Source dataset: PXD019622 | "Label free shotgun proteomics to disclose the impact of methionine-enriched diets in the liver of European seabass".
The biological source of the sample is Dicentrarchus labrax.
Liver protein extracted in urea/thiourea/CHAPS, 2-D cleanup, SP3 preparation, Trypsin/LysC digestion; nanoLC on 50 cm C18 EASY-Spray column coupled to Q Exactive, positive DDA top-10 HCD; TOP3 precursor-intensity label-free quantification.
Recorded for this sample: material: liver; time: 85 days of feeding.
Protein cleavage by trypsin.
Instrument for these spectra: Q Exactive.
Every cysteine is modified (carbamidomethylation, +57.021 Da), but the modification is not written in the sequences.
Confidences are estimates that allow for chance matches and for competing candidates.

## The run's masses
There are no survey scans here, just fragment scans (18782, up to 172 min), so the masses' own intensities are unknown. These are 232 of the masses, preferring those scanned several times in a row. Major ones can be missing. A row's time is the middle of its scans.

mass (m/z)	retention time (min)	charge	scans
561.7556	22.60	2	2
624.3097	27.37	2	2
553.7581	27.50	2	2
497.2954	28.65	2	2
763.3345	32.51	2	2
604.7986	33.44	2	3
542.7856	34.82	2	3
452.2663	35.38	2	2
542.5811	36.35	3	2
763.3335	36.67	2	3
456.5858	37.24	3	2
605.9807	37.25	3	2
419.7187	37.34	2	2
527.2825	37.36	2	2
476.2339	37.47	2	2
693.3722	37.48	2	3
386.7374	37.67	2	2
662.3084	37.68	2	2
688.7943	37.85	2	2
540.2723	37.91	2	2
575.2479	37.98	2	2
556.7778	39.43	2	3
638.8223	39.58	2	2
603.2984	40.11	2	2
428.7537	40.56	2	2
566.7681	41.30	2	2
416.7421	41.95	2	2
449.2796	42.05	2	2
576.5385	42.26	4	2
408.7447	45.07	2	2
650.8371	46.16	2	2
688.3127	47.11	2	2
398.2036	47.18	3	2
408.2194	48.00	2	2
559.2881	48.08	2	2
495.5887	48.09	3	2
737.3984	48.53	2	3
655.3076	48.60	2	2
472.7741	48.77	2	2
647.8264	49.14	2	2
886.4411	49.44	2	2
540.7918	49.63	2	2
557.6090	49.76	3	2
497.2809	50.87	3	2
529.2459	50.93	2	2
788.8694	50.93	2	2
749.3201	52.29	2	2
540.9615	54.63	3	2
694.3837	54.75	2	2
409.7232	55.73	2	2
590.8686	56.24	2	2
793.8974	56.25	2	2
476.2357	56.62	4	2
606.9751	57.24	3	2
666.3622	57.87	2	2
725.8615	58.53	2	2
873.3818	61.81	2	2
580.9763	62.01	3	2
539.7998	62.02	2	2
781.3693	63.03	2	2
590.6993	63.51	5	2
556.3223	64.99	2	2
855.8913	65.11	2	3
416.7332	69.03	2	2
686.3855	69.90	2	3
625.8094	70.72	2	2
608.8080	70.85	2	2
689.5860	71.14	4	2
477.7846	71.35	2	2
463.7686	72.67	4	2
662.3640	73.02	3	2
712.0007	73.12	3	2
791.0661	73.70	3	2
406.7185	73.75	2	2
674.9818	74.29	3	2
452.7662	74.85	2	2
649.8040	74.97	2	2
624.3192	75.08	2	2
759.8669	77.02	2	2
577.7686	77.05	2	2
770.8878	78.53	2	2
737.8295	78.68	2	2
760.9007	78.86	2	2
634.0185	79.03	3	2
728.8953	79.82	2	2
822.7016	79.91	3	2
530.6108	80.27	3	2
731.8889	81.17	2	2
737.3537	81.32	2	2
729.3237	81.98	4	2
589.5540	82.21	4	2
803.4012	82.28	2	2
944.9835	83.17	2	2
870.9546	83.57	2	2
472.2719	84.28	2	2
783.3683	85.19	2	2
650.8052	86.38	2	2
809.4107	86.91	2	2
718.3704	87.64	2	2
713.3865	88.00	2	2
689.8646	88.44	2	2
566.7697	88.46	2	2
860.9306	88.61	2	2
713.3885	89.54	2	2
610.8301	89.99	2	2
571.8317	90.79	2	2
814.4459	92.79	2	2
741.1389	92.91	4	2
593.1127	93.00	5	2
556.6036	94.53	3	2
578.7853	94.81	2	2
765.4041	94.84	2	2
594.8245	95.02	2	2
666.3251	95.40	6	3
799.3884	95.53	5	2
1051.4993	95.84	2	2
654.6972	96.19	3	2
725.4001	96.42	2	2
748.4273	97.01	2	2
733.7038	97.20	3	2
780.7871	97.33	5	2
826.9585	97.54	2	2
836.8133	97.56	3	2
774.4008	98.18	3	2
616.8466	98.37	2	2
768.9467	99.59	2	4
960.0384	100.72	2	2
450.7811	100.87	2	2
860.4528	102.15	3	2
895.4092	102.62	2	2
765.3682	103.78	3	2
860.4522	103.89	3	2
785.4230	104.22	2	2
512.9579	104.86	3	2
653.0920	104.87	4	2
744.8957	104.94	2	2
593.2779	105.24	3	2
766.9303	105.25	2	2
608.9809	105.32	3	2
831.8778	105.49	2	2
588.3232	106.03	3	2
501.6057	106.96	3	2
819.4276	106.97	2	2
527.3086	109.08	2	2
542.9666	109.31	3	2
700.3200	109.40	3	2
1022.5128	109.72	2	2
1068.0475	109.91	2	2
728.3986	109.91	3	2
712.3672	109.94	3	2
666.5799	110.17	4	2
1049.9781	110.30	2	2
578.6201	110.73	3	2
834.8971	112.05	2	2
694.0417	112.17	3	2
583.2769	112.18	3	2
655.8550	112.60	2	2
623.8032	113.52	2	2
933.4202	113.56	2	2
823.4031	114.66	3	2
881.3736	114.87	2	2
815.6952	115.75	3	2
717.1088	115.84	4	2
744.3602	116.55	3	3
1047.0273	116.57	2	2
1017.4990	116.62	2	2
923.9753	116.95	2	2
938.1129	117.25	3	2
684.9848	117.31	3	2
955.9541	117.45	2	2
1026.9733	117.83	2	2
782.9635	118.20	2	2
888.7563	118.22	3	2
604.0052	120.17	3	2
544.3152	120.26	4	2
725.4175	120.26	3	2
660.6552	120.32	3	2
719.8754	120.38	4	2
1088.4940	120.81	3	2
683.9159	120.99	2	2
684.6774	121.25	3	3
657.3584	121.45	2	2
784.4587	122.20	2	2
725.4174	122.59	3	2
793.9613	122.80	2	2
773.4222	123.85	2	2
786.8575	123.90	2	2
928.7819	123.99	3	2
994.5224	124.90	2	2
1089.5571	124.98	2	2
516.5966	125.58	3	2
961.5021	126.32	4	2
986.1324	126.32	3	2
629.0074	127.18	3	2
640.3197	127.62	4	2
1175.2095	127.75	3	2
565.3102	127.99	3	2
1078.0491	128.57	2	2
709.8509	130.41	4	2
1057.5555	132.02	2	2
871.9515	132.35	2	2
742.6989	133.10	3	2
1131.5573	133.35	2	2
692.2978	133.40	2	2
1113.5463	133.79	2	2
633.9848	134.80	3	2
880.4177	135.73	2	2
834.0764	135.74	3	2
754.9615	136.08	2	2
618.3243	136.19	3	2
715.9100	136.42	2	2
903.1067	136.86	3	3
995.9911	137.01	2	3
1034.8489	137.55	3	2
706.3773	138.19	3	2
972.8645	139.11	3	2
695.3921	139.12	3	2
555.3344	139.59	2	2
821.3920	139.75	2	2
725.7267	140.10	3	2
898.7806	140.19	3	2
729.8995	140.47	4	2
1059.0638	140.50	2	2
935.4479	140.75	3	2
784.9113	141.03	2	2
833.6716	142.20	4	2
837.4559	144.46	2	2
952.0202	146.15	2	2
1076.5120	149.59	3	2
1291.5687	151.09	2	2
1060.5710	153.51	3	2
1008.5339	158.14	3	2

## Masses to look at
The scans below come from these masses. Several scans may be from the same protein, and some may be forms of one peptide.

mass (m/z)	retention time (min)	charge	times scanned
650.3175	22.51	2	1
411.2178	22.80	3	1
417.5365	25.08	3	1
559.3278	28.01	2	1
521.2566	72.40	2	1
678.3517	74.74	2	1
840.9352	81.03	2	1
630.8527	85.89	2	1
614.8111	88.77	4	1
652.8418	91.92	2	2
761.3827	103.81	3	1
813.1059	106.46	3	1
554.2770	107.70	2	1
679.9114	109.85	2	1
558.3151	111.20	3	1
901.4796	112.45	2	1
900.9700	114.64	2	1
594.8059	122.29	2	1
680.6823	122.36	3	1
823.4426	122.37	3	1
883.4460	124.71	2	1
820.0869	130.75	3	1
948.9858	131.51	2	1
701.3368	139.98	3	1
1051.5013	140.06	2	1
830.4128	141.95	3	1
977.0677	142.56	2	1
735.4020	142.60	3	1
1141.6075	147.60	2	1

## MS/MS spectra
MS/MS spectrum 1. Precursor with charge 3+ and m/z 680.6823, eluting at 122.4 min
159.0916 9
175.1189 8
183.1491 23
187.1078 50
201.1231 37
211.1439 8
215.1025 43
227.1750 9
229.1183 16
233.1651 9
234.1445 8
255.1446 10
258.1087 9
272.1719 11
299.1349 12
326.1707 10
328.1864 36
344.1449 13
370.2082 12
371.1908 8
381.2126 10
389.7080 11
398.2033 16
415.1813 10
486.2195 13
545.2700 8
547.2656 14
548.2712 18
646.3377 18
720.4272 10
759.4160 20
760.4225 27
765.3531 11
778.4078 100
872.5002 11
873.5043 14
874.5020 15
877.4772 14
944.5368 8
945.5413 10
Candidate: DVILSSSTSCLVPSNVFSK
Est. probability: 90%
Marked peaks:
187.1078 → a_2
215.1025 → b_2
234.1445 → y_2
299.1349 → int. PSN
328.1864 → b_3
381.2126 → y_3
389.7080 → y_7++
398.2033 → int. VPSN
545.2700 → int. PSNVF
778.4078 → y_7
877.4772 → y_8

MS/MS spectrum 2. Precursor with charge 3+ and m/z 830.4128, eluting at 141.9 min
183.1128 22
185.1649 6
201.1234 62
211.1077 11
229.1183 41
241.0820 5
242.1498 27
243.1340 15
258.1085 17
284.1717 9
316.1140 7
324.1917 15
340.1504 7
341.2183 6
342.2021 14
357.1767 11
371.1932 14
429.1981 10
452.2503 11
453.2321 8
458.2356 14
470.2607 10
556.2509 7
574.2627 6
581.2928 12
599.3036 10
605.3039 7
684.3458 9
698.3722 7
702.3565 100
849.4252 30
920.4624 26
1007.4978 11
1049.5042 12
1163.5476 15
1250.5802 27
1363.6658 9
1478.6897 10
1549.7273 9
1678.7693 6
Candidate: EVLQEVLEADLSNEAFPFSSHK
Est. probability: 99%
Marked peaks:
201.1234 → a_2
211.1077 → b_2-H2O
229.1183 → b_2
242.1498 → int. LQ
243.1340 → int. LE
258.1085 → int. QE
284.1717 → y_2
316.1140 → int. EAD
324.1917 → b_3-H2O
341.2183 → int. VLQ
342.2021 → b_3
357.1767 → int. QEV
371.1932 → int. LQE
429.1981 → int. LEAD
452.2503 → b_4-H2O
453.2321 → b_4-NH3
458.2356 → y_4
470.2607 → b_4
556.2509 → int. PFSSH
581.2928 → b_5-H2O
599.3036 → b_5
605.3039 → y_5
684.3458 → y_6-H2O
698.3722 → b_6
702.3565 → y_6
849.4252 → y_7
920.4624 → y_8
1049.5042 → y_9
1163.5476 → y_10
1250.5802 → y_11
1363.6658 → y_12
1478.6897 → y_13
1549.7273 → y_14
1678.7693 → y_15

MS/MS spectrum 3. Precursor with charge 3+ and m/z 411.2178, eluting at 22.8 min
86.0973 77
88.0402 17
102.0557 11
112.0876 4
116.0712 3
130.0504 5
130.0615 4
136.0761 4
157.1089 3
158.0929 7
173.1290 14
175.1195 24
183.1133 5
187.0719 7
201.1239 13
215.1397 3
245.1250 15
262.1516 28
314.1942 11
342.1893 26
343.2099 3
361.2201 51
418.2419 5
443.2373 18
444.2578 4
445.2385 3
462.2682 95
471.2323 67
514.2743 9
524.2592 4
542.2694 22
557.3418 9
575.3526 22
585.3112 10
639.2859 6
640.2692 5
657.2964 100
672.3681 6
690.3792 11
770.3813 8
Candidate: RGGAEADLTVSR
Est. probability: 99%
Marked peaks:
86.0973 → immonium L/I
88.0402 → immonium D
102.0557 → immonium E
112.0876 → immonium R-NH3
157.1089 → y_1-H2O
158.0929 → y_1-NH3
173.1290 → int. TV-CO
175.1195 → y_1
183.1133 → int. TV-H2O
187.0719 → int. AD
201.1239 → int. TV
215.1397 → int. LT
245.1250 → y_2-NH3
262.1516 → y_2
314.1942 → a_4
342.1893 → b_4
343.2099 → y_3-H2O
361.2201 → y_3
443.2373 → a_5
444.2578 → y_4-H2O
445.2385 → y_4-NH3
462.2682 → y_4
471.2323 → b_5
514.2743 → a_6
524.2592 → b_6-H2O
542.2694 → b_6
557.3418 → y_5-H2O
575.3526 → y_5
639.2859 → b_7-H2O
640.2692 → b_7-NH3
657.2964 → b_7
672.3681 → y_6-H2O
690.3792 → y_6
770.3813 → b_8

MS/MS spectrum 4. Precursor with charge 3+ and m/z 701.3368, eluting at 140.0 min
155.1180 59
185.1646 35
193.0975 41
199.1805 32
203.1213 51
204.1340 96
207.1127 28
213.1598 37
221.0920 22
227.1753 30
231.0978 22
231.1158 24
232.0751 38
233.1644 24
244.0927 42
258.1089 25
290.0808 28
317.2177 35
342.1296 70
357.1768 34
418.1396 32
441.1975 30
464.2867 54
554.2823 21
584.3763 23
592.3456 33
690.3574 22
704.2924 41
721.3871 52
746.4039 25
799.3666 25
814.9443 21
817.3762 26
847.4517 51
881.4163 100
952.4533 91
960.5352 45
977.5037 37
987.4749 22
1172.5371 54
Candidate: VMTENELLGYACEQFLGK
Est. probability: 99%
Marked peaks:
193.0975 → int. GY-CO
199.1805 → int. LL-CO
203.1213 → a_2
204.1340 → y_2
221.0920 → int. GY
227.1753 → int. LL
231.0978 → int. TE
231.1158 → b_2
232.0751 → int. AC
244.0927 → int. EN
258.1089 → int. EQ
290.0808 → int. CE
317.2177 → y_3
357.1768 → int. NEL
418.1396 → int. CEQ
464.2867 → y_4
592.3456 → y_5
704.2924 → b_6
721.3871 → y_6
799.3666 → b_7-H2O
817.3762 → b_7
881.4163 → y_7
952.4533 → y_8
987.4749 → b_9
1172.5371 → y_10

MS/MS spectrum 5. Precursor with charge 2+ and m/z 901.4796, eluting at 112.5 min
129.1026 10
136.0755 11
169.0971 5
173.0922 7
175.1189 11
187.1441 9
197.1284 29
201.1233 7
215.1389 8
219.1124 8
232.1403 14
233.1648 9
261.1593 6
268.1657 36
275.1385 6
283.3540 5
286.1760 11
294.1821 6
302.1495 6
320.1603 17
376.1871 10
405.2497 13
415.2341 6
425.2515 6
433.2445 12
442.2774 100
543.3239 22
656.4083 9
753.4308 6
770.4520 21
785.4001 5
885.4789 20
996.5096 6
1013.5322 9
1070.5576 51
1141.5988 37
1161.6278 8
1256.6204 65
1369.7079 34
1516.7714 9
Candidate: ITAFLDAGQDNLTPLGR
Est. probability: 99%
Marked peaks:
173.0922 → int. TA
175.1189 → y_1
187.1441 → a_2
197.1284 → b_2-H2O
215.1389 → b_2
219.1124 → int. AF
232.1403 → y_2
233.1648 → int. FL-CO
261.1593 → int. FL
268.1657 → b_3-H2O
286.1760 → b_3
302.1495 → int. TAF-H2O
320.1603 → int. TAF
376.1871 → int. FLD
405.2497 → a_4
415.2341 → b_4-H2O
425.2515 → y_4-NH3
433.2445 → b_4
442.2774 → y_4
543.3239 → y_5
656.4083 → y_6
753.4308 → y_7-NH3
770.4520 → y_7
785.4001 → y_15-H2O++
885.4789 → y_8
996.5096 → y_9-NH3
1013.5322 → y_9
1070.5576 → y_10
1141.5988 → y_11
1256.6204 → y_12
1369.7079 → y_13
1516.7714 → y_14

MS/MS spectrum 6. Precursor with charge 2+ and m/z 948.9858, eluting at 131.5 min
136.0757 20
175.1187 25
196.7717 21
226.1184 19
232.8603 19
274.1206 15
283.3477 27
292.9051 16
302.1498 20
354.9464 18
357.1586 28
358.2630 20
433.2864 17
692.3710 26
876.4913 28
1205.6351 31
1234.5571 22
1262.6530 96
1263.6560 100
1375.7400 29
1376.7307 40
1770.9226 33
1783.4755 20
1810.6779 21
Candidate: MAATFIGNNTAIQEIFR
Est. probability: 90%
Marked peaks:
175.1187 → y_1
274.1206 → b_3
357.1586 → b_4-H2O
692.3710 → y_5
876.4913 → y_7
1205.6351 → y_10
1262.6530 → y_11
1263.6560 → y_11 13C
1375.7400 → y_12

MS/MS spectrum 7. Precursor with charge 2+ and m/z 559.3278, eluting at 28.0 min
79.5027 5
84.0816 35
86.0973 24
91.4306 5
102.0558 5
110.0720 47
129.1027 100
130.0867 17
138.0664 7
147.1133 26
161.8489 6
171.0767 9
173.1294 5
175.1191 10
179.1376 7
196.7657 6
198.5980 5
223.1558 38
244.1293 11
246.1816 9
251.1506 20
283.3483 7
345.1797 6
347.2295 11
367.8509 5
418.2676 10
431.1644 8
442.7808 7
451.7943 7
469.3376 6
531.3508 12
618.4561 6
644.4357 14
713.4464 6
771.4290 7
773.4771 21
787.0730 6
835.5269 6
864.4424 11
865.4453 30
Candidate: TDKELIATVK
Est. probability: 99%
Marked peaks:
84.0816 → immonium K-NH3
86.0973 → immonium L/I
102.0558 → immonium E
129.1027 → y_1-H2O
130.0867 → y_1-NH3
147.1133 → y_1
246.1816 → y_2
345.1797 → b_3
347.2295 → y_3
418.2676 → y_4
442.7808 → y_8-NH3++
531.3508 → y_5
644.4357 → y_6
771.4290 → b_7
773.4771 → y_7

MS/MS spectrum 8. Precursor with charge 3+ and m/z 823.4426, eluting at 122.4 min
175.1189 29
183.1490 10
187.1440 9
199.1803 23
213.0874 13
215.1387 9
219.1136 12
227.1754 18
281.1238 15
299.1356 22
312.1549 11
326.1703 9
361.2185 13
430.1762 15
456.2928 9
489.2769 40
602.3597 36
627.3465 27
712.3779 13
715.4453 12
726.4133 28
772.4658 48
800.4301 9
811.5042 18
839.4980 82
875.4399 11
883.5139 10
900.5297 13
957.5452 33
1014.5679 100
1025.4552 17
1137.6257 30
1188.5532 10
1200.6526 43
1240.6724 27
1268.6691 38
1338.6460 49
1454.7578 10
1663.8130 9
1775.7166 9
Candidate: VRELEVLPSNMWGGQGLLGASVR
Est. probability: 50%
Next best: VRELEVIPSNMWGGQGLLGASVR (confidence 50%)
Marked peaks (first sequence):
175.1189 → y_1
199.1803 → int. LL-CO
227.1754 → int. LL
281.1238 → int. PSN-H2O
299.1356 → int. PSN
361.2185 → y_3
430.1762 → int. PSNM
489.2769 → y_5
602.3597 → y_6
627.3465 → b_5
715.4453 → y_7
726.4133 → b_6
772.4658 → y_8
811.5042 → a_7
839.4980 → b_7
900.5297 → y_9
957.5452 → y_10
1014.5679 → y_11
1137.6257 → b_10
1200.6526 → y_12
1240.6724 → a_11
1268.6691 → b_11
1454.7578 → b_12

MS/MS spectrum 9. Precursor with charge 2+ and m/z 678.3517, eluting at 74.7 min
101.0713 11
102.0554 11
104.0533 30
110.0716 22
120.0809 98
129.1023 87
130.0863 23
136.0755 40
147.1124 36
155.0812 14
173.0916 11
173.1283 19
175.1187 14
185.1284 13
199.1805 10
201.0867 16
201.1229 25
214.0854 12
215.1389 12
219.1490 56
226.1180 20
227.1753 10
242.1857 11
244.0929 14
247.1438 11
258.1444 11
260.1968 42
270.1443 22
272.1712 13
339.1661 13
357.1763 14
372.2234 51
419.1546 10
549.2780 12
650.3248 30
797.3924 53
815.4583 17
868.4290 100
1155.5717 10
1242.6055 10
Candidate: LSSSIAFTYNPR
Est. probability: 99%
Marked peaks:
120.0809 → immonium F
136.0755 → immonium Y
173.1283 → a_2
175.1187 → y_1
185.1284 → int. IA
201.1229 → b_2
270.1443 → b_3-H2O
272.1712 → y_2
357.1763 → b_4-H2O
549.2780 → y_4
650.3248 → y_5
797.3924 → y_6
868.4290 → y_7
1155.5717 → y_10
1242.6055 → y_11

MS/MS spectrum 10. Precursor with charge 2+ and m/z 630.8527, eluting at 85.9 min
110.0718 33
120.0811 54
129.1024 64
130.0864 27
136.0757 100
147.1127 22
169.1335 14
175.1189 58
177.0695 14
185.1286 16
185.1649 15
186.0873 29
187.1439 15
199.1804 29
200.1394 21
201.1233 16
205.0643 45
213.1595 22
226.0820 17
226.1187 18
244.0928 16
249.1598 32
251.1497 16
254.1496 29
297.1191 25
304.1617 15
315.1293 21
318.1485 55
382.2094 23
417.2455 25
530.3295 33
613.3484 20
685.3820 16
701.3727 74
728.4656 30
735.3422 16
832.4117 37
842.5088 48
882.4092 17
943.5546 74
Candidate: M(+15.99)GLTNVVLLER
Est. probability: 99%
Marked peaks:
175.1189 → y_1
177.0695 → a_2
205.0643 → b_2
254.1496 → b_3-CH4SO
304.1617 → y_2
318.1485 → b_3
417.2455 → y_3
530.3295 → y_4
728.4656 → y_6
842.5088 → y_7
943.5546 → y_8

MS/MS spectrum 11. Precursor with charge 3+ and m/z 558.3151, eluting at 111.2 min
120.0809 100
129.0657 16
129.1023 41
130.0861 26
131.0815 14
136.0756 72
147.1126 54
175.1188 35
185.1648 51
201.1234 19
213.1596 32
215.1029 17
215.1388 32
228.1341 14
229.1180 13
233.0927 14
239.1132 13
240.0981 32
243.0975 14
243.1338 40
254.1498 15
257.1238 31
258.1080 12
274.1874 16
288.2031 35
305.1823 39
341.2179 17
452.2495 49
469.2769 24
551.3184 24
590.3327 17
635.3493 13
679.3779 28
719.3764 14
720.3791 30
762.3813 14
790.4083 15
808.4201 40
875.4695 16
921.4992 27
Candidate: IVQQPSVLEQVFSAK
Est. probability: 99%
Marked peaks:
120.0809 → immonium F
129.1023 → y_1-H2O
130.0861 → y_1-NH3
147.1126 → y_1
185.1648 → a_2
201.1234 → y_2-NH3
213.1596 → b_2
215.1388 → int. LE-CO
228.1341 → int. VQ
240.0981 → int. EQ-H2O
243.1338 → int. LE
257.1238 → int. QQ
258.1080 → int. EQ
305.1823 → y_3
341.2179 → b_3
452.2495 → y_4
469.2769 → b_4
551.3184 → y_5
635.3493 → b_6-H2O
679.3779 → y_6
790.4083 → y_7-H2O
808.4201 → y_7
921.4992 → y_8

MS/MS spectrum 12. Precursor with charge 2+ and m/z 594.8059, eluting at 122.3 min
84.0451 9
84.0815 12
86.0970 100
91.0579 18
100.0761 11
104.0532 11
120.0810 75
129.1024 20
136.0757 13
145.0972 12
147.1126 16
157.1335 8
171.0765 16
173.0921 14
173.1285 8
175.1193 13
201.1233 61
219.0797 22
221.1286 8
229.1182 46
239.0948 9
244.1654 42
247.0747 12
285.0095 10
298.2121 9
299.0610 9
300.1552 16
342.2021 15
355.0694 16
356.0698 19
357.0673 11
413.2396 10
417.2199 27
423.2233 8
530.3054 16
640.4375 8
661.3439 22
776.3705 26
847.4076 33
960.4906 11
Candidate: DLLADMIGGQR
Est. probability: 99%
Marked peaks:
84.0451 → immonium Q-NH3
86.0970 → immonium L/I
104.0532 → immonium M
175.1193 → y_1
201.1233 → a_2
219.0797 → int. DM-CO
229.1182 → b_2
247.0747 → int. DM
298.2121 → int. LLA
300.1552 → int. LAD
342.2021 → b_3
413.2396 → b_4
417.2199 → y_4
530.3054 → y_5
661.3439 → y_6
776.3705 → y_7
847.4076 → y_8
960.4906 → y_9

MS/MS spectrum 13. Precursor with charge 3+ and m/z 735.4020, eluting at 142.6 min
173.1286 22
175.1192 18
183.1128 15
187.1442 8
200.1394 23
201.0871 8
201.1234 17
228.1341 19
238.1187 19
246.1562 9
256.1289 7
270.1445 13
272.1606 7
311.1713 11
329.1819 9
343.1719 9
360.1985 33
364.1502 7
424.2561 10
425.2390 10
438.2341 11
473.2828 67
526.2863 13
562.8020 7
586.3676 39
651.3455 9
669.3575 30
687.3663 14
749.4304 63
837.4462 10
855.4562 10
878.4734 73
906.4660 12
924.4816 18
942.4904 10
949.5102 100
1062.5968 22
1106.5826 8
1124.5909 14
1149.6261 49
Candidate: QVTITGSPASISLAEYLINAR
Est. probability: 99%
Marked peaks:
173.1286 → int. VT-CO
175.1192 → y_1
183.1128 → int. VT-H2O
200.1394 → a_2
201.0871 → int. AE
201.1234 → int. VT
228.1341 → b_2
238.1187 → int. SPA-H2O
246.1562 → y_2
256.1289 → int. SPA
272.1606 → int. ITG
311.1713 → b_3-H2O
329.1819 → b_3
343.1719 → y_3-NH3
360.1985 → y_3
364.1502 → int. AEY
424.2561 → b_4-H2O
425.2390 → b_4-NH3
473.2828 → y_4
526.2863 → b_5-NH3
586.3676 → y_5
669.3575 → b_7-H2O
687.3663 → b_7
749.4304 → y_6
837.4462 → b_9-H2O
855.4562 → b_9
878.4734 → y_7
924.4816 → b_10-H2O
942.4904 → b_10
949.5102 → y_8
1062.5968 → y_9
1124.5909 → b_12-H2O
1149.6261 → y_10

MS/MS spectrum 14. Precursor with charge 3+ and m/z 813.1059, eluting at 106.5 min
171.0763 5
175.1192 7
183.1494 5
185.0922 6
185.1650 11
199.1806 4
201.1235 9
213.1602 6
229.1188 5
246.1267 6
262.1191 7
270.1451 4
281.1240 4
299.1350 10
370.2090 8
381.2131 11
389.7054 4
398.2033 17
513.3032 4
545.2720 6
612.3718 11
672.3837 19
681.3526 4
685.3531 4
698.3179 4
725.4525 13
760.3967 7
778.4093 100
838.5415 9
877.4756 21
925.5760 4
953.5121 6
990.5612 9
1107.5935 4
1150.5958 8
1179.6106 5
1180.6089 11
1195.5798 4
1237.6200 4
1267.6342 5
Relative to scan 1, this peptide measures about 397.27 Da heavier. The peaks in common include scan 1's y_3, y_7, y_7++ and y_8. Moved by the same mass: scan 1's b_2 to 612.3718 (b_6 here), b_3 to 725.4525 (b_7 here).
Candidate: LVGKDVILSSSTSCLVPSNVFSK
Est. probability: 99%
Marked peaks:
185.0922 → int. PS
185.1650 → a_2
201.1235 → int. LS
213.1602 → b_2
281.1240 → int. PSN-H2O
299.1350 → int. PSN
381.2131 → y_3
389.7054 → y_7++
398.2033 → int. VPSN
513.3032 → b_5
545.2720 → int. PSNVF
612.3718 → b_6
681.3526 → y_6
725.4525 → b_7
760.3967 → y_7-H2O
778.4093 → y_7
838.5415 → b_8
877.4756 → y_8
925.5760 → b_9
990.5612 → y_9
1150.5958 → y_10
1237.6200 → y_11

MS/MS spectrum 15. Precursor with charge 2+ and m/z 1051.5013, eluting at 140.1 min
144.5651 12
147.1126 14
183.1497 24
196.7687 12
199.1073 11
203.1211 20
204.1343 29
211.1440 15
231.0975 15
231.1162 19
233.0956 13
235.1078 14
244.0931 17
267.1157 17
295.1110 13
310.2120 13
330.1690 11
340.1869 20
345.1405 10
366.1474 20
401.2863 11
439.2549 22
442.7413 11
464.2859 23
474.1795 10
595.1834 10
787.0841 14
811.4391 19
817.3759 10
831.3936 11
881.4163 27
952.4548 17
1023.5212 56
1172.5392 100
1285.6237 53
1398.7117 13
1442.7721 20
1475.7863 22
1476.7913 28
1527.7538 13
The same neutral mass as scan 4, at another charge and at about the same time. Shared peaks include that scan's b_2, b_7, y_2, y_4, y_7, y_8 and y_10.
Candidate: VMTENELLGYACEQFLGK
Est. probability: 99%
Marked peaks:
147.1126 → y_1
203.1211 → a_2
204.1343 → y_2
231.0975 → int. TE
231.1162 → b_2
233.0956 → int. MT
235.1078 → int. YA
244.0931 → int. EN
345.1405 → int. TEN
464.2859 → y_4
474.1795 → int. TENE
817.3759 → b_7
881.4163 → y_7
952.4548 → y_8
1172.5392 → y_10
1285.6237 → y_11
1398.7117 → y_12
1527.7538 → y_13

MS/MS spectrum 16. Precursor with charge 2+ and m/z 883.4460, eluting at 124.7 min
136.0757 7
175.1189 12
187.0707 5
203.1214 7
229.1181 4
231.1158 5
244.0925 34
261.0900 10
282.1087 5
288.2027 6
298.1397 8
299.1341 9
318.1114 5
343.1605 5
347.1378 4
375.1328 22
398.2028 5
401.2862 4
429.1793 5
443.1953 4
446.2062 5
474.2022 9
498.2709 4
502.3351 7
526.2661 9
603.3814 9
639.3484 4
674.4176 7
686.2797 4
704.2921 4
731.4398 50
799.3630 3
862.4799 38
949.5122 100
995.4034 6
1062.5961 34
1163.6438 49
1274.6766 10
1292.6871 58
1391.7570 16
Candidate: no confident match

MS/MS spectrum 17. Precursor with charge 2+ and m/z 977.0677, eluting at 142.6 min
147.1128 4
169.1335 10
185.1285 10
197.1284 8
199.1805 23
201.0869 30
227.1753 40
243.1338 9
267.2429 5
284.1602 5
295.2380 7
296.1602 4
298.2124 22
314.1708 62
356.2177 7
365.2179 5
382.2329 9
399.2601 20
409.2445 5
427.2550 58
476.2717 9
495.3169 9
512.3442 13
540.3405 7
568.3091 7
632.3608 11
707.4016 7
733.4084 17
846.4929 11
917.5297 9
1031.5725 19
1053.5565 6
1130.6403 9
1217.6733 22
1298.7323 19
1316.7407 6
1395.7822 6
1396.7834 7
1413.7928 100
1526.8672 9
Candidate: LLAELPVSVNALTGVDLTK
Est. probability: 99%
Marked peaks:
147.1128 → y_1
169.1335 → int. PV-CO
185.1285 → int. LA
197.1284 → int. PV
199.1805 → a_2
201.0869 → int. AE
227.1753 → b_2
243.1338 → int. EL
284.1602 → int. PVS
296.1602 → int. LAE-H2O
298.2124 → b_3
314.1708 → int. LAE
399.2601 → a_4
409.2445 → b_4-H2O
427.2550 → b_4
476.2717 → y_4
512.3442 → a_5
540.3405 → b_5
568.3091 → int. PVSVNA
632.3608 → y_6
707.4016 → y_14++
733.4084 → y_7
846.4929 → y_8
917.5297 → y_9
1031.5725 → y_10
1130.6403 → y_11
1217.6733 → y_12
1298.7323 → y_13-H2O
1316.7407 → y_13
1395.7822 → y_14-H2O
1396.7834 → y_14-H2O 13C
1413.7928 → y_14
1526.8672 → y_15

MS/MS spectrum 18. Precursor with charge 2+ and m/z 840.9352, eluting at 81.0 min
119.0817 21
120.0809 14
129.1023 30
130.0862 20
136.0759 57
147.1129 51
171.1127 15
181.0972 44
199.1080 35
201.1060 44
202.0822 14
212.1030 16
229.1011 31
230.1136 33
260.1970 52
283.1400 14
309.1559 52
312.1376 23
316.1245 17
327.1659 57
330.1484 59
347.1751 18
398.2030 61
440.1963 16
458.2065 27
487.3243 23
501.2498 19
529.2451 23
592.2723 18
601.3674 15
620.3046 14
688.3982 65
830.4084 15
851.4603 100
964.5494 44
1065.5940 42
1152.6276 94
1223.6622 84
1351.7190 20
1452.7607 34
Candidate: MPTQASTLYSNNILK
Est. probability: 99%
Marked peaks:
129.1023 → y_1-H2O
130.0862 → y_1-NH3
136.0759 → immonium Y
147.1129 → y_1
171.1127 → int. PT-CO
181.0972 → int. PT-H2O
199.1080 → int. PT
201.1060 → a_2
202.0822 → int. SN
212.1030 → int. TQ-H2O
229.1011 → b_2
230.1136 → int. TQ
260.1970 → y_2
309.1559 → int. PTQ-H2O
312.1376 → b_3-H2O
316.1245 → int. SNN
327.1659 → int. PTQ
330.1484 → b_3
398.2030 → int. PTQA
440.1963 → b_4-H2O
458.2065 → b_4
487.3243 → y_4
501.2498 → a_5
529.2451 → b_5
601.3674 → y_5
688.3982 → y_6
830.4084 → b_8
851.4603 → y_7
964.5494 → y_8
1065.5940 → y_9
1152.6276 → y_10
1223.6622 → y_11
1351.7190 → y_12
1452.7607 → y_13

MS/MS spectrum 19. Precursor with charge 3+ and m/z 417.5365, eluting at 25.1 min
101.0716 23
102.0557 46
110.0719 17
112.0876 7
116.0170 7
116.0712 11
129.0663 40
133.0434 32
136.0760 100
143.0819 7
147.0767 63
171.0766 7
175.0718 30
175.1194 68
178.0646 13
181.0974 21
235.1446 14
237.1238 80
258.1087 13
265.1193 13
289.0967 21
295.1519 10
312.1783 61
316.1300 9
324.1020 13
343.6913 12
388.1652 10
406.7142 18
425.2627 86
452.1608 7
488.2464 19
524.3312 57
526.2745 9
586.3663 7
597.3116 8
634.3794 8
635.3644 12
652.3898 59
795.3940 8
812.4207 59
Candidate: SSTYCQVIHR
Est. probability: 99%
Marked peaks:
101.0716 → immonium Q
110.0719 → immonium H
112.0876 → immonium R-NH3
133.0434 → immonium C(cam)
136.0760 → immonium Y
147.0767 → a_2
175.0718 → b_2
175.1194 → y_1
237.1238 → int. TY-CO
258.1087 → b_3-H2O
265.1193 → int. TY
289.0967 → int. CQ
295.1519 → y_2-NH3
312.1783 → y_2
324.1020 → int. YC
388.1652 → int. CQV
406.7142 → y_6++
425.2627 → y_3
452.1608 → int. YCQ
488.2464 → y_7++
524.3312 → y_4
635.3644 → y_5-NH3
652.3898 → y_5
795.3940 → y_6-NH3
812.4207 → y_6

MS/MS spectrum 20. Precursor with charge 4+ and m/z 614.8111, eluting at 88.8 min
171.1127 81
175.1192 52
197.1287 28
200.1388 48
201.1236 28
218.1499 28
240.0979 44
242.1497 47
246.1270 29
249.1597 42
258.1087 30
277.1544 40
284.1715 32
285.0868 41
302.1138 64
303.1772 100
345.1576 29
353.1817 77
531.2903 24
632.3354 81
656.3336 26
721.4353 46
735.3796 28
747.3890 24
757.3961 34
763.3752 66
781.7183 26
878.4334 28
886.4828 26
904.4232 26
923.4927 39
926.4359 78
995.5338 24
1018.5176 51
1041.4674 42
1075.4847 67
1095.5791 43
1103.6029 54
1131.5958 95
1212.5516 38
Candidate: IGALFRPDNFIHGNSGAGNNWAK
Est. probability: 90%
Marked peaks:
171.1127 → b_2
200.1388 → y_2-H2O
201.1236 → y_2-NH3
218.1499 → y_2
242.1497 → b_3
781.7183 → y_22+++
904.4232 → y_9
1075.4847 → y_11
1103.6029 → a_10
1131.5958 → b_10
1212.5516 → y_12

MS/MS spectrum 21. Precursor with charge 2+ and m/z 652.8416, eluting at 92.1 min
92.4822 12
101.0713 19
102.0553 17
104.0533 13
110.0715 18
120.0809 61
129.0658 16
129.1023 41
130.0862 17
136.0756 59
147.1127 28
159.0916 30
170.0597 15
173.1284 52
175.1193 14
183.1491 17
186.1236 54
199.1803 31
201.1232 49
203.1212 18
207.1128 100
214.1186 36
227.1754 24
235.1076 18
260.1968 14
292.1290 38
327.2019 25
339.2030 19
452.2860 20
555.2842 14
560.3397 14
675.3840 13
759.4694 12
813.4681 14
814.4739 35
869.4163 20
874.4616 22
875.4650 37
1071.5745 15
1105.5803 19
Candidate: SFGAEPLEVDLK
Est. probability: 90%
Marked peaks:
102.0553 → immonium E
120.0809 → immonium F
129.1023 → y_1-H2O
130.0862 → y_1-NH3
147.1127 → y_1
207.1128 → a_2
235.1076 → b_2
260.1968 → y_2
292.1290 → b_3
813.4681 → y_7

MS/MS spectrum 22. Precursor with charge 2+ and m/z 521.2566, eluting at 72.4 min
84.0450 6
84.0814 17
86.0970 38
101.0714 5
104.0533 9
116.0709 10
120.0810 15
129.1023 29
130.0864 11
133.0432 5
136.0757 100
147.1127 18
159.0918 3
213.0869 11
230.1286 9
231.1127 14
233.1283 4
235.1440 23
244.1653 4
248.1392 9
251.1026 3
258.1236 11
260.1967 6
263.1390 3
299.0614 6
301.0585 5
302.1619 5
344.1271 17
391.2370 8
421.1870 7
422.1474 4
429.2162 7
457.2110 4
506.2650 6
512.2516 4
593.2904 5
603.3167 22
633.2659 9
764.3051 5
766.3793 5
Candidate: QFYPDMIK
Est. probability: 99%
Marked peaks:
84.0450 → immonium Q-NH3
84.0814 → immonium K-NH3
86.0970 → immonium L/I
101.0714 → a_1
104.0533 → immonium M
120.0810 → immonium F
129.1023 → y_1-H2O
130.0864 → y_1-NH3
136.0757 → immonium Y
147.1127 → y_1
213.0869 → int. PD
248.1392 → a_2
258.1236 → b_2-H2O
260.1967 → y_2
302.1619 → y_5++
344.1271 → int. PDM
391.2370 → y_3
421.1870 → b_3-H2O
457.2110 → int. PDMI
506.2650 → y_4
512.2516 → p-H2O++
603.3167 → y_5
633.2659 → b_5-H2O
764.3051 → b_6-H2O
766.3793 → y_6

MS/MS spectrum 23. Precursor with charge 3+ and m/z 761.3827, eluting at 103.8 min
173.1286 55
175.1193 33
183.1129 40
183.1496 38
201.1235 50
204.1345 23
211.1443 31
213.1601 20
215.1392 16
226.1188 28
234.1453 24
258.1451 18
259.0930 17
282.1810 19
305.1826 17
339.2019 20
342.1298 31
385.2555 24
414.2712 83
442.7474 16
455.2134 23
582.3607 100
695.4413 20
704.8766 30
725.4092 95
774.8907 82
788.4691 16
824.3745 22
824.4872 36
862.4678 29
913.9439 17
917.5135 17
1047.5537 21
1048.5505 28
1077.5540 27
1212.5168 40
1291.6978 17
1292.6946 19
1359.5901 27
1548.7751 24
Candidate: VTVGVYDPCTLSQHPGWPLR
Est. probability: 90%
Marked peaks:
173.1286 → a_2
175.1193 → y_1
183.1129 → b_2-H2O
183.1496 → int. PL-CO
201.1235 → b_2
211.1443 → int. PL
215.1392 → int. TL
258.1451 → int. TVG
282.1810 → b_3-H2O
339.2019 → b_4-H2O
385.2555 → y_3
725.4092 → y_6
774.8907 → y_13++
862.4678 → y_7
913.9439 → y_15++
1077.5540 → y_9
1291.6978 → y_11
1292.6946 → y_11 13C
1548.7751 → y_13

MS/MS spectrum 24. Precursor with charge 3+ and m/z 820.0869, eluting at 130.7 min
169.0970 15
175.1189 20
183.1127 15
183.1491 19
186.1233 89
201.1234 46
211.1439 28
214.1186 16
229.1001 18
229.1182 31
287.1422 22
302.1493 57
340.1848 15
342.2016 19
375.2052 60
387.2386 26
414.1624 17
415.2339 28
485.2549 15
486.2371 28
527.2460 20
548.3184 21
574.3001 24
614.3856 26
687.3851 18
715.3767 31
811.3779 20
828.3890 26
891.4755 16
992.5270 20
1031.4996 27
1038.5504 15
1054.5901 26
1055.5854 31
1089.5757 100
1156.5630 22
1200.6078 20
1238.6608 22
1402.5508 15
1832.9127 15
Candidate: NVPGFLPSNDLSQPTGFLAQPMK
Est. probability: 90%
Marked peaks:
186.1233 → a_2
214.1186 → b_2
302.1493 → int. PGF
375.2052 → y_3
414.1624 → int. PSND
415.2339 → int. PGFL
485.2549 → y_4-H2O
486.2371 → y_4-NH3
527.2460 → int. PSNDL
574.3001 → y_5
687.3851 → y_6
891.4755 → y_8
992.5270 → y_9
1089.5757 → y_10
1200.6078 → y_11-NH3

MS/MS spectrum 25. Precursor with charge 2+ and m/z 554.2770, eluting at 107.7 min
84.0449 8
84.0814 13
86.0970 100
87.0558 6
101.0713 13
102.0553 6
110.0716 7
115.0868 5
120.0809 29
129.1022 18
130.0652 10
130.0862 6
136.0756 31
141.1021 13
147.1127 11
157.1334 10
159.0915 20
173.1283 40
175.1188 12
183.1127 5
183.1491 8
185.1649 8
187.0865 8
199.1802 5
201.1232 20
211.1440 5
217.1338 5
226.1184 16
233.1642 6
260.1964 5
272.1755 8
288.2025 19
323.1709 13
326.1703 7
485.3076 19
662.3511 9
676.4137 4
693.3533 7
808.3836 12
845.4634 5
Candidate: LWDFIEER
Est. probability: 90%
Marked peaks:
84.0449 → immonium E-H2O
86.0970 → immonium L/I
102.0553 → immonium E
120.0809 → immonium F
159.0915 → immonium W
175.1188 → y_1
272.1755 → a_2
693.3533 → y_5
808.3836 → y_6

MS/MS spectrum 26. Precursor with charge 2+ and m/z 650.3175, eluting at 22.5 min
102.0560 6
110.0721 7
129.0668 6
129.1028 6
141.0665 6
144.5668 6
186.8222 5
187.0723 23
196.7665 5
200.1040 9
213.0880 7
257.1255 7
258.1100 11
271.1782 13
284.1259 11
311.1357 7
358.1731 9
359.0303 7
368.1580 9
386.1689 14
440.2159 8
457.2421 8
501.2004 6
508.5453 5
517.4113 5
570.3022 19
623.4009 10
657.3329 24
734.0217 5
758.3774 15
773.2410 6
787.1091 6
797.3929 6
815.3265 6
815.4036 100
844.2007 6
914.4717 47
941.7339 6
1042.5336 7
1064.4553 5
Candidate: GEAGAVGTSGPSGPR
Est. probability: 99%
Marked peaks:
102.0560 → immonium E
129.0668 → int. AG
187.0723 → b_2
200.1040 → int. AGA
258.1100 → b_3
358.1731 → a_5
368.1580 → b_5-H2O
386.1689 → b_5
570.3022 → y_6
657.3329 → y_7
758.3774 → y_8
797.3929 → y_9-H2O
815.4036 → y_9
914.4717 → y_10
1042.5336 → y_12

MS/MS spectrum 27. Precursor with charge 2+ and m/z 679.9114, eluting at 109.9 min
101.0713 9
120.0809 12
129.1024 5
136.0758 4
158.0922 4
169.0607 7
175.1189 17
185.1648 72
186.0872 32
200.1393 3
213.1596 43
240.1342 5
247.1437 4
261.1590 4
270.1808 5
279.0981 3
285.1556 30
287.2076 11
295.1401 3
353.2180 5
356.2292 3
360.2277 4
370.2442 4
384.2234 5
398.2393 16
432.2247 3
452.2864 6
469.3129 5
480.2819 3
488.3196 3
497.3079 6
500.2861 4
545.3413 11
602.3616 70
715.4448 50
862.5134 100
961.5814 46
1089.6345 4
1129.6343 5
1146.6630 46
Candidate: LVGQVFLGGSIIR
Est. probability: 99%
Marked peaks:
101.0713 → immonium Q
120.0809 → immonium F
158.0922 → y_1-NH3
175.1189 → y_1
185.1648 → a_2
186.0872 → int. GQ
213.1596 → b_2
247.1437 → int. VF
261.1590 → int. FL
270.1808 → b_3
285.1556 → int. VGQ
360.2277 → int. VFL
370.2442 → a_4
384.2234 → int. VGQV
398.2393 → b_4
432.2247 → int. GQVF
469.3129 → a_5
480.2819 → b_5-NH3
488.3196 → y_4
497.3079 → b_5
545.3413 → y_5
602.3616 → y_6
715.4448 → y_7
862.5134 → y_8
961.5814 → y_9
1089.6345 → y_10
1129.6343 → y_11-NH3
1146.6630 → y_11

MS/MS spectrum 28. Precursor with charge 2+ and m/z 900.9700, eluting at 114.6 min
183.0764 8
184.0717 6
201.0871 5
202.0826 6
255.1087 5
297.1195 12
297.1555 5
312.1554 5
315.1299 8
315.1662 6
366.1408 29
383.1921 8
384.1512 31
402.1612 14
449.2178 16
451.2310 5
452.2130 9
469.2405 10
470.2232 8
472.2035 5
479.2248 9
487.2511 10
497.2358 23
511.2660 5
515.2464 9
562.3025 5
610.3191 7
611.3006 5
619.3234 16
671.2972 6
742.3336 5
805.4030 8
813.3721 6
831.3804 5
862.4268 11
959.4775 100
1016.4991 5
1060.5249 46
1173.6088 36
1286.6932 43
Candidate: EANSIIITPGWGLCAAK
Est. probability: 99%
Marked peaks:
183.0764 → b_2-H2O
184.0717 → int. NS-H2O
201.0871 → b_2
202.0826 → int. NS
297.1195 → b_3-H2O
297.1555 → int. NSI-H2O
315.1299 → b_3
315.1662 → int. NSI
384.1512 → b_4-H2O
402.1612 → b_4
449.2178 → y_4
487.2511 → a_5
497.2358 → b_5-H2O
511.2660 → int. PGWGL
515.2464 → b_5
562.3025 → y_5
610.3191 → b_6-H2O
611.3006 → b_6-NH3
619.3234 → y_6
671.2972 → int. PGWGLC
805.4030 → y_7
862.4268 → y_8
959.4775 → y_9
1060.5249 → y_10
1173.6088 → y_11
1286.6932 → y_12

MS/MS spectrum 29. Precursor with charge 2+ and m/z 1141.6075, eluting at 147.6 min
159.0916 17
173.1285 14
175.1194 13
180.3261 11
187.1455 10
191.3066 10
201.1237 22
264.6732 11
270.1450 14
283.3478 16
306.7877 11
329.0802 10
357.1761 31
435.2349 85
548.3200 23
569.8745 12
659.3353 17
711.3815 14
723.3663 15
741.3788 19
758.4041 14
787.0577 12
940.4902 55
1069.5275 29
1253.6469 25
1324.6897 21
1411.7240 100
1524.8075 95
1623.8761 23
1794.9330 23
Candidate: SLSSLGNVISALAEGTAYIPYR
Est. probability: 99%
Marked peaks:
173.1285 → a_2
175.1194 → y_1
201.1237 → b_2
270.1450 → b_3-H2O
357.1761 → b_4-H2O
435.2349 → y_3
548.3200 → y_4
659.3353 → b_7
711.3815 → y_5
741.3788 → b_8-NH3
758.4041 → b_8
940.4902 → y_8
1069.5275 → y_9
1253.6469 → y_11
1324.6897 → y_12
1411.7240 → y_13
1524.8075 → y_14
1623.8761 → y_15
1794.9330 → y_17

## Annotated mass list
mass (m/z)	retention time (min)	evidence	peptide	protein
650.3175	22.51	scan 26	GEAGAVGTSGPSGPR	COL1A3
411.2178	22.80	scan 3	RGGAEADLTVSR	sardh
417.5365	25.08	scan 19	SSTYCQVIHR	selenbp1
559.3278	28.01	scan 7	TDKELIATVK	Flotillin (A0A8P4KI06)
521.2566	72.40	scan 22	QFYPDMIK	selenbp1
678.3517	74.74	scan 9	LSSSIAFTYNPR	lrba
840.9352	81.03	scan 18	MPTQASTLYSNNILK	NAD(P) transhydrogenase, mitochondrial (A0A8C4EZ45)
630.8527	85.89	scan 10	M(+15.99)GLTNVVLLER	sardh
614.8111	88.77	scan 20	IGALFRPDNFIHGNSGAGNNWAK	TUB
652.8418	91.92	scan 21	SFGAEPLEVDLK	NAD(P) transhydrogenase, mitochondrial (A0A8C4EZ45)
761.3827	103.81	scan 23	VTVGVYDPCTLSQHPGWPLR	atg7
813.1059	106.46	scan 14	LVGKDVILSSSTSCLVPSNVFSK	cryl1
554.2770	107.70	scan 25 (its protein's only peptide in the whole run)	LWDFIEER	E3 ubiquitin-protein ligase makorin-2 (A0A8C4GGD6) (rests on one peptide)
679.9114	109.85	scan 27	LVGQVFLGGSIIR	selenbp1
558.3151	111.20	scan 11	IVQQPSVLEQVFSAK	atg7
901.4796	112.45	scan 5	ITAFLDAGQDNLTPLGR	PPP4R1L
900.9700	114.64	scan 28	EANSIIITPGWGLCAAK	NAD(P) transhydrogenase, mitochondrial (A0A8C4EZ45)
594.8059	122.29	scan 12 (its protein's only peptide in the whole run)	DLLADMIGGQR	prpf4bb (rests on one peptide)
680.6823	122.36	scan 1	DVILSSSTSCLVPSNVFSK	cryl1
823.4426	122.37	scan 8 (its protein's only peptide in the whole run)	VRELEVLPSNMWGGQGLLGASVR (I or L uncertain)	PDZ GRASP-type domain-containing protein (A0A8C4EF19) (rests on one peptide)
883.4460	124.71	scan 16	unknown	-
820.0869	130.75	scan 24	NVPGFLPSNDLSQPTGFLAQPMK	CCR4-NOT transcription complex subunit 1 (A0A8C4HJV9)
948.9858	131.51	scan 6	MAATFIGNNTAIQEIFR	TUB
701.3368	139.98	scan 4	VMTENELLGYACEQFLGK	Flotillin (A0A8P4KI06)
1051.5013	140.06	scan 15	VMTENELLGYACEQFLGK	Flotillin (A0A8P4KI06)
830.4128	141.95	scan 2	EVLQEVLEADLSNEAFPFSSHK	sardh
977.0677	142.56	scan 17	LLAELPVSVNALTGVDLTK	Flotillin (A0A8P4KI06)
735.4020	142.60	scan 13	QVTITGSPASISLAEYLINAR	PCBP2
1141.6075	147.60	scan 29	SLSSLGNVISALAEGTAYIPYR	Kinesin-like protein (A0A8C4HBH8)

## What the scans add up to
- Scans 1 and 14: 2 peptides of Crystallin, lambda 1 (cryl1, A0A8C4EZ84). These scans cover residues 112-134 of its 317 residues.
- Scans 2, 3 and 10: 3 peptides of Sarcosine dehydrogenase, mitochondrial (sardh, A0A8C4IHZ6). These scans cover residues 85-95, 611-622 and 689-710 of its 916 residues.
- Scans 4, 7, 15 and 17: 3 peptides of Flotillin (LOC127363465, A0A8P4KI06). These scans cover residues 122-139, 323-332 and 441-459 of its 475 residues.
- Scans 6 and 20: 2 peptides of Tubulin beta chain (TUB, E6ZF69). These scans cover residues 81-103 and 363-379 of its 471 residues.
- Scans 11 and 23: 2 peptides of Ubiquitin-like modifier-activating enzyme ATG7 (atg7, A0A8C4ECT0). These scans cover residues 196-210 and 261-280 of its 743 residues.
- Scans 18, 21 and 28: 3 peptides of NAD(P) transhydrogenase, mitochondrial (A0A8C4EZ45). These scans cover residues 269-280, 381-395 and 923-939 of its 1085 residues.
- Scans 19, 22 and 27: 3 peptides of Methanethiol oxidase (selenbp1, A0A8C4DN00). These scans cover residues 68-77, 361-373 and 428-435 of its 488 residues.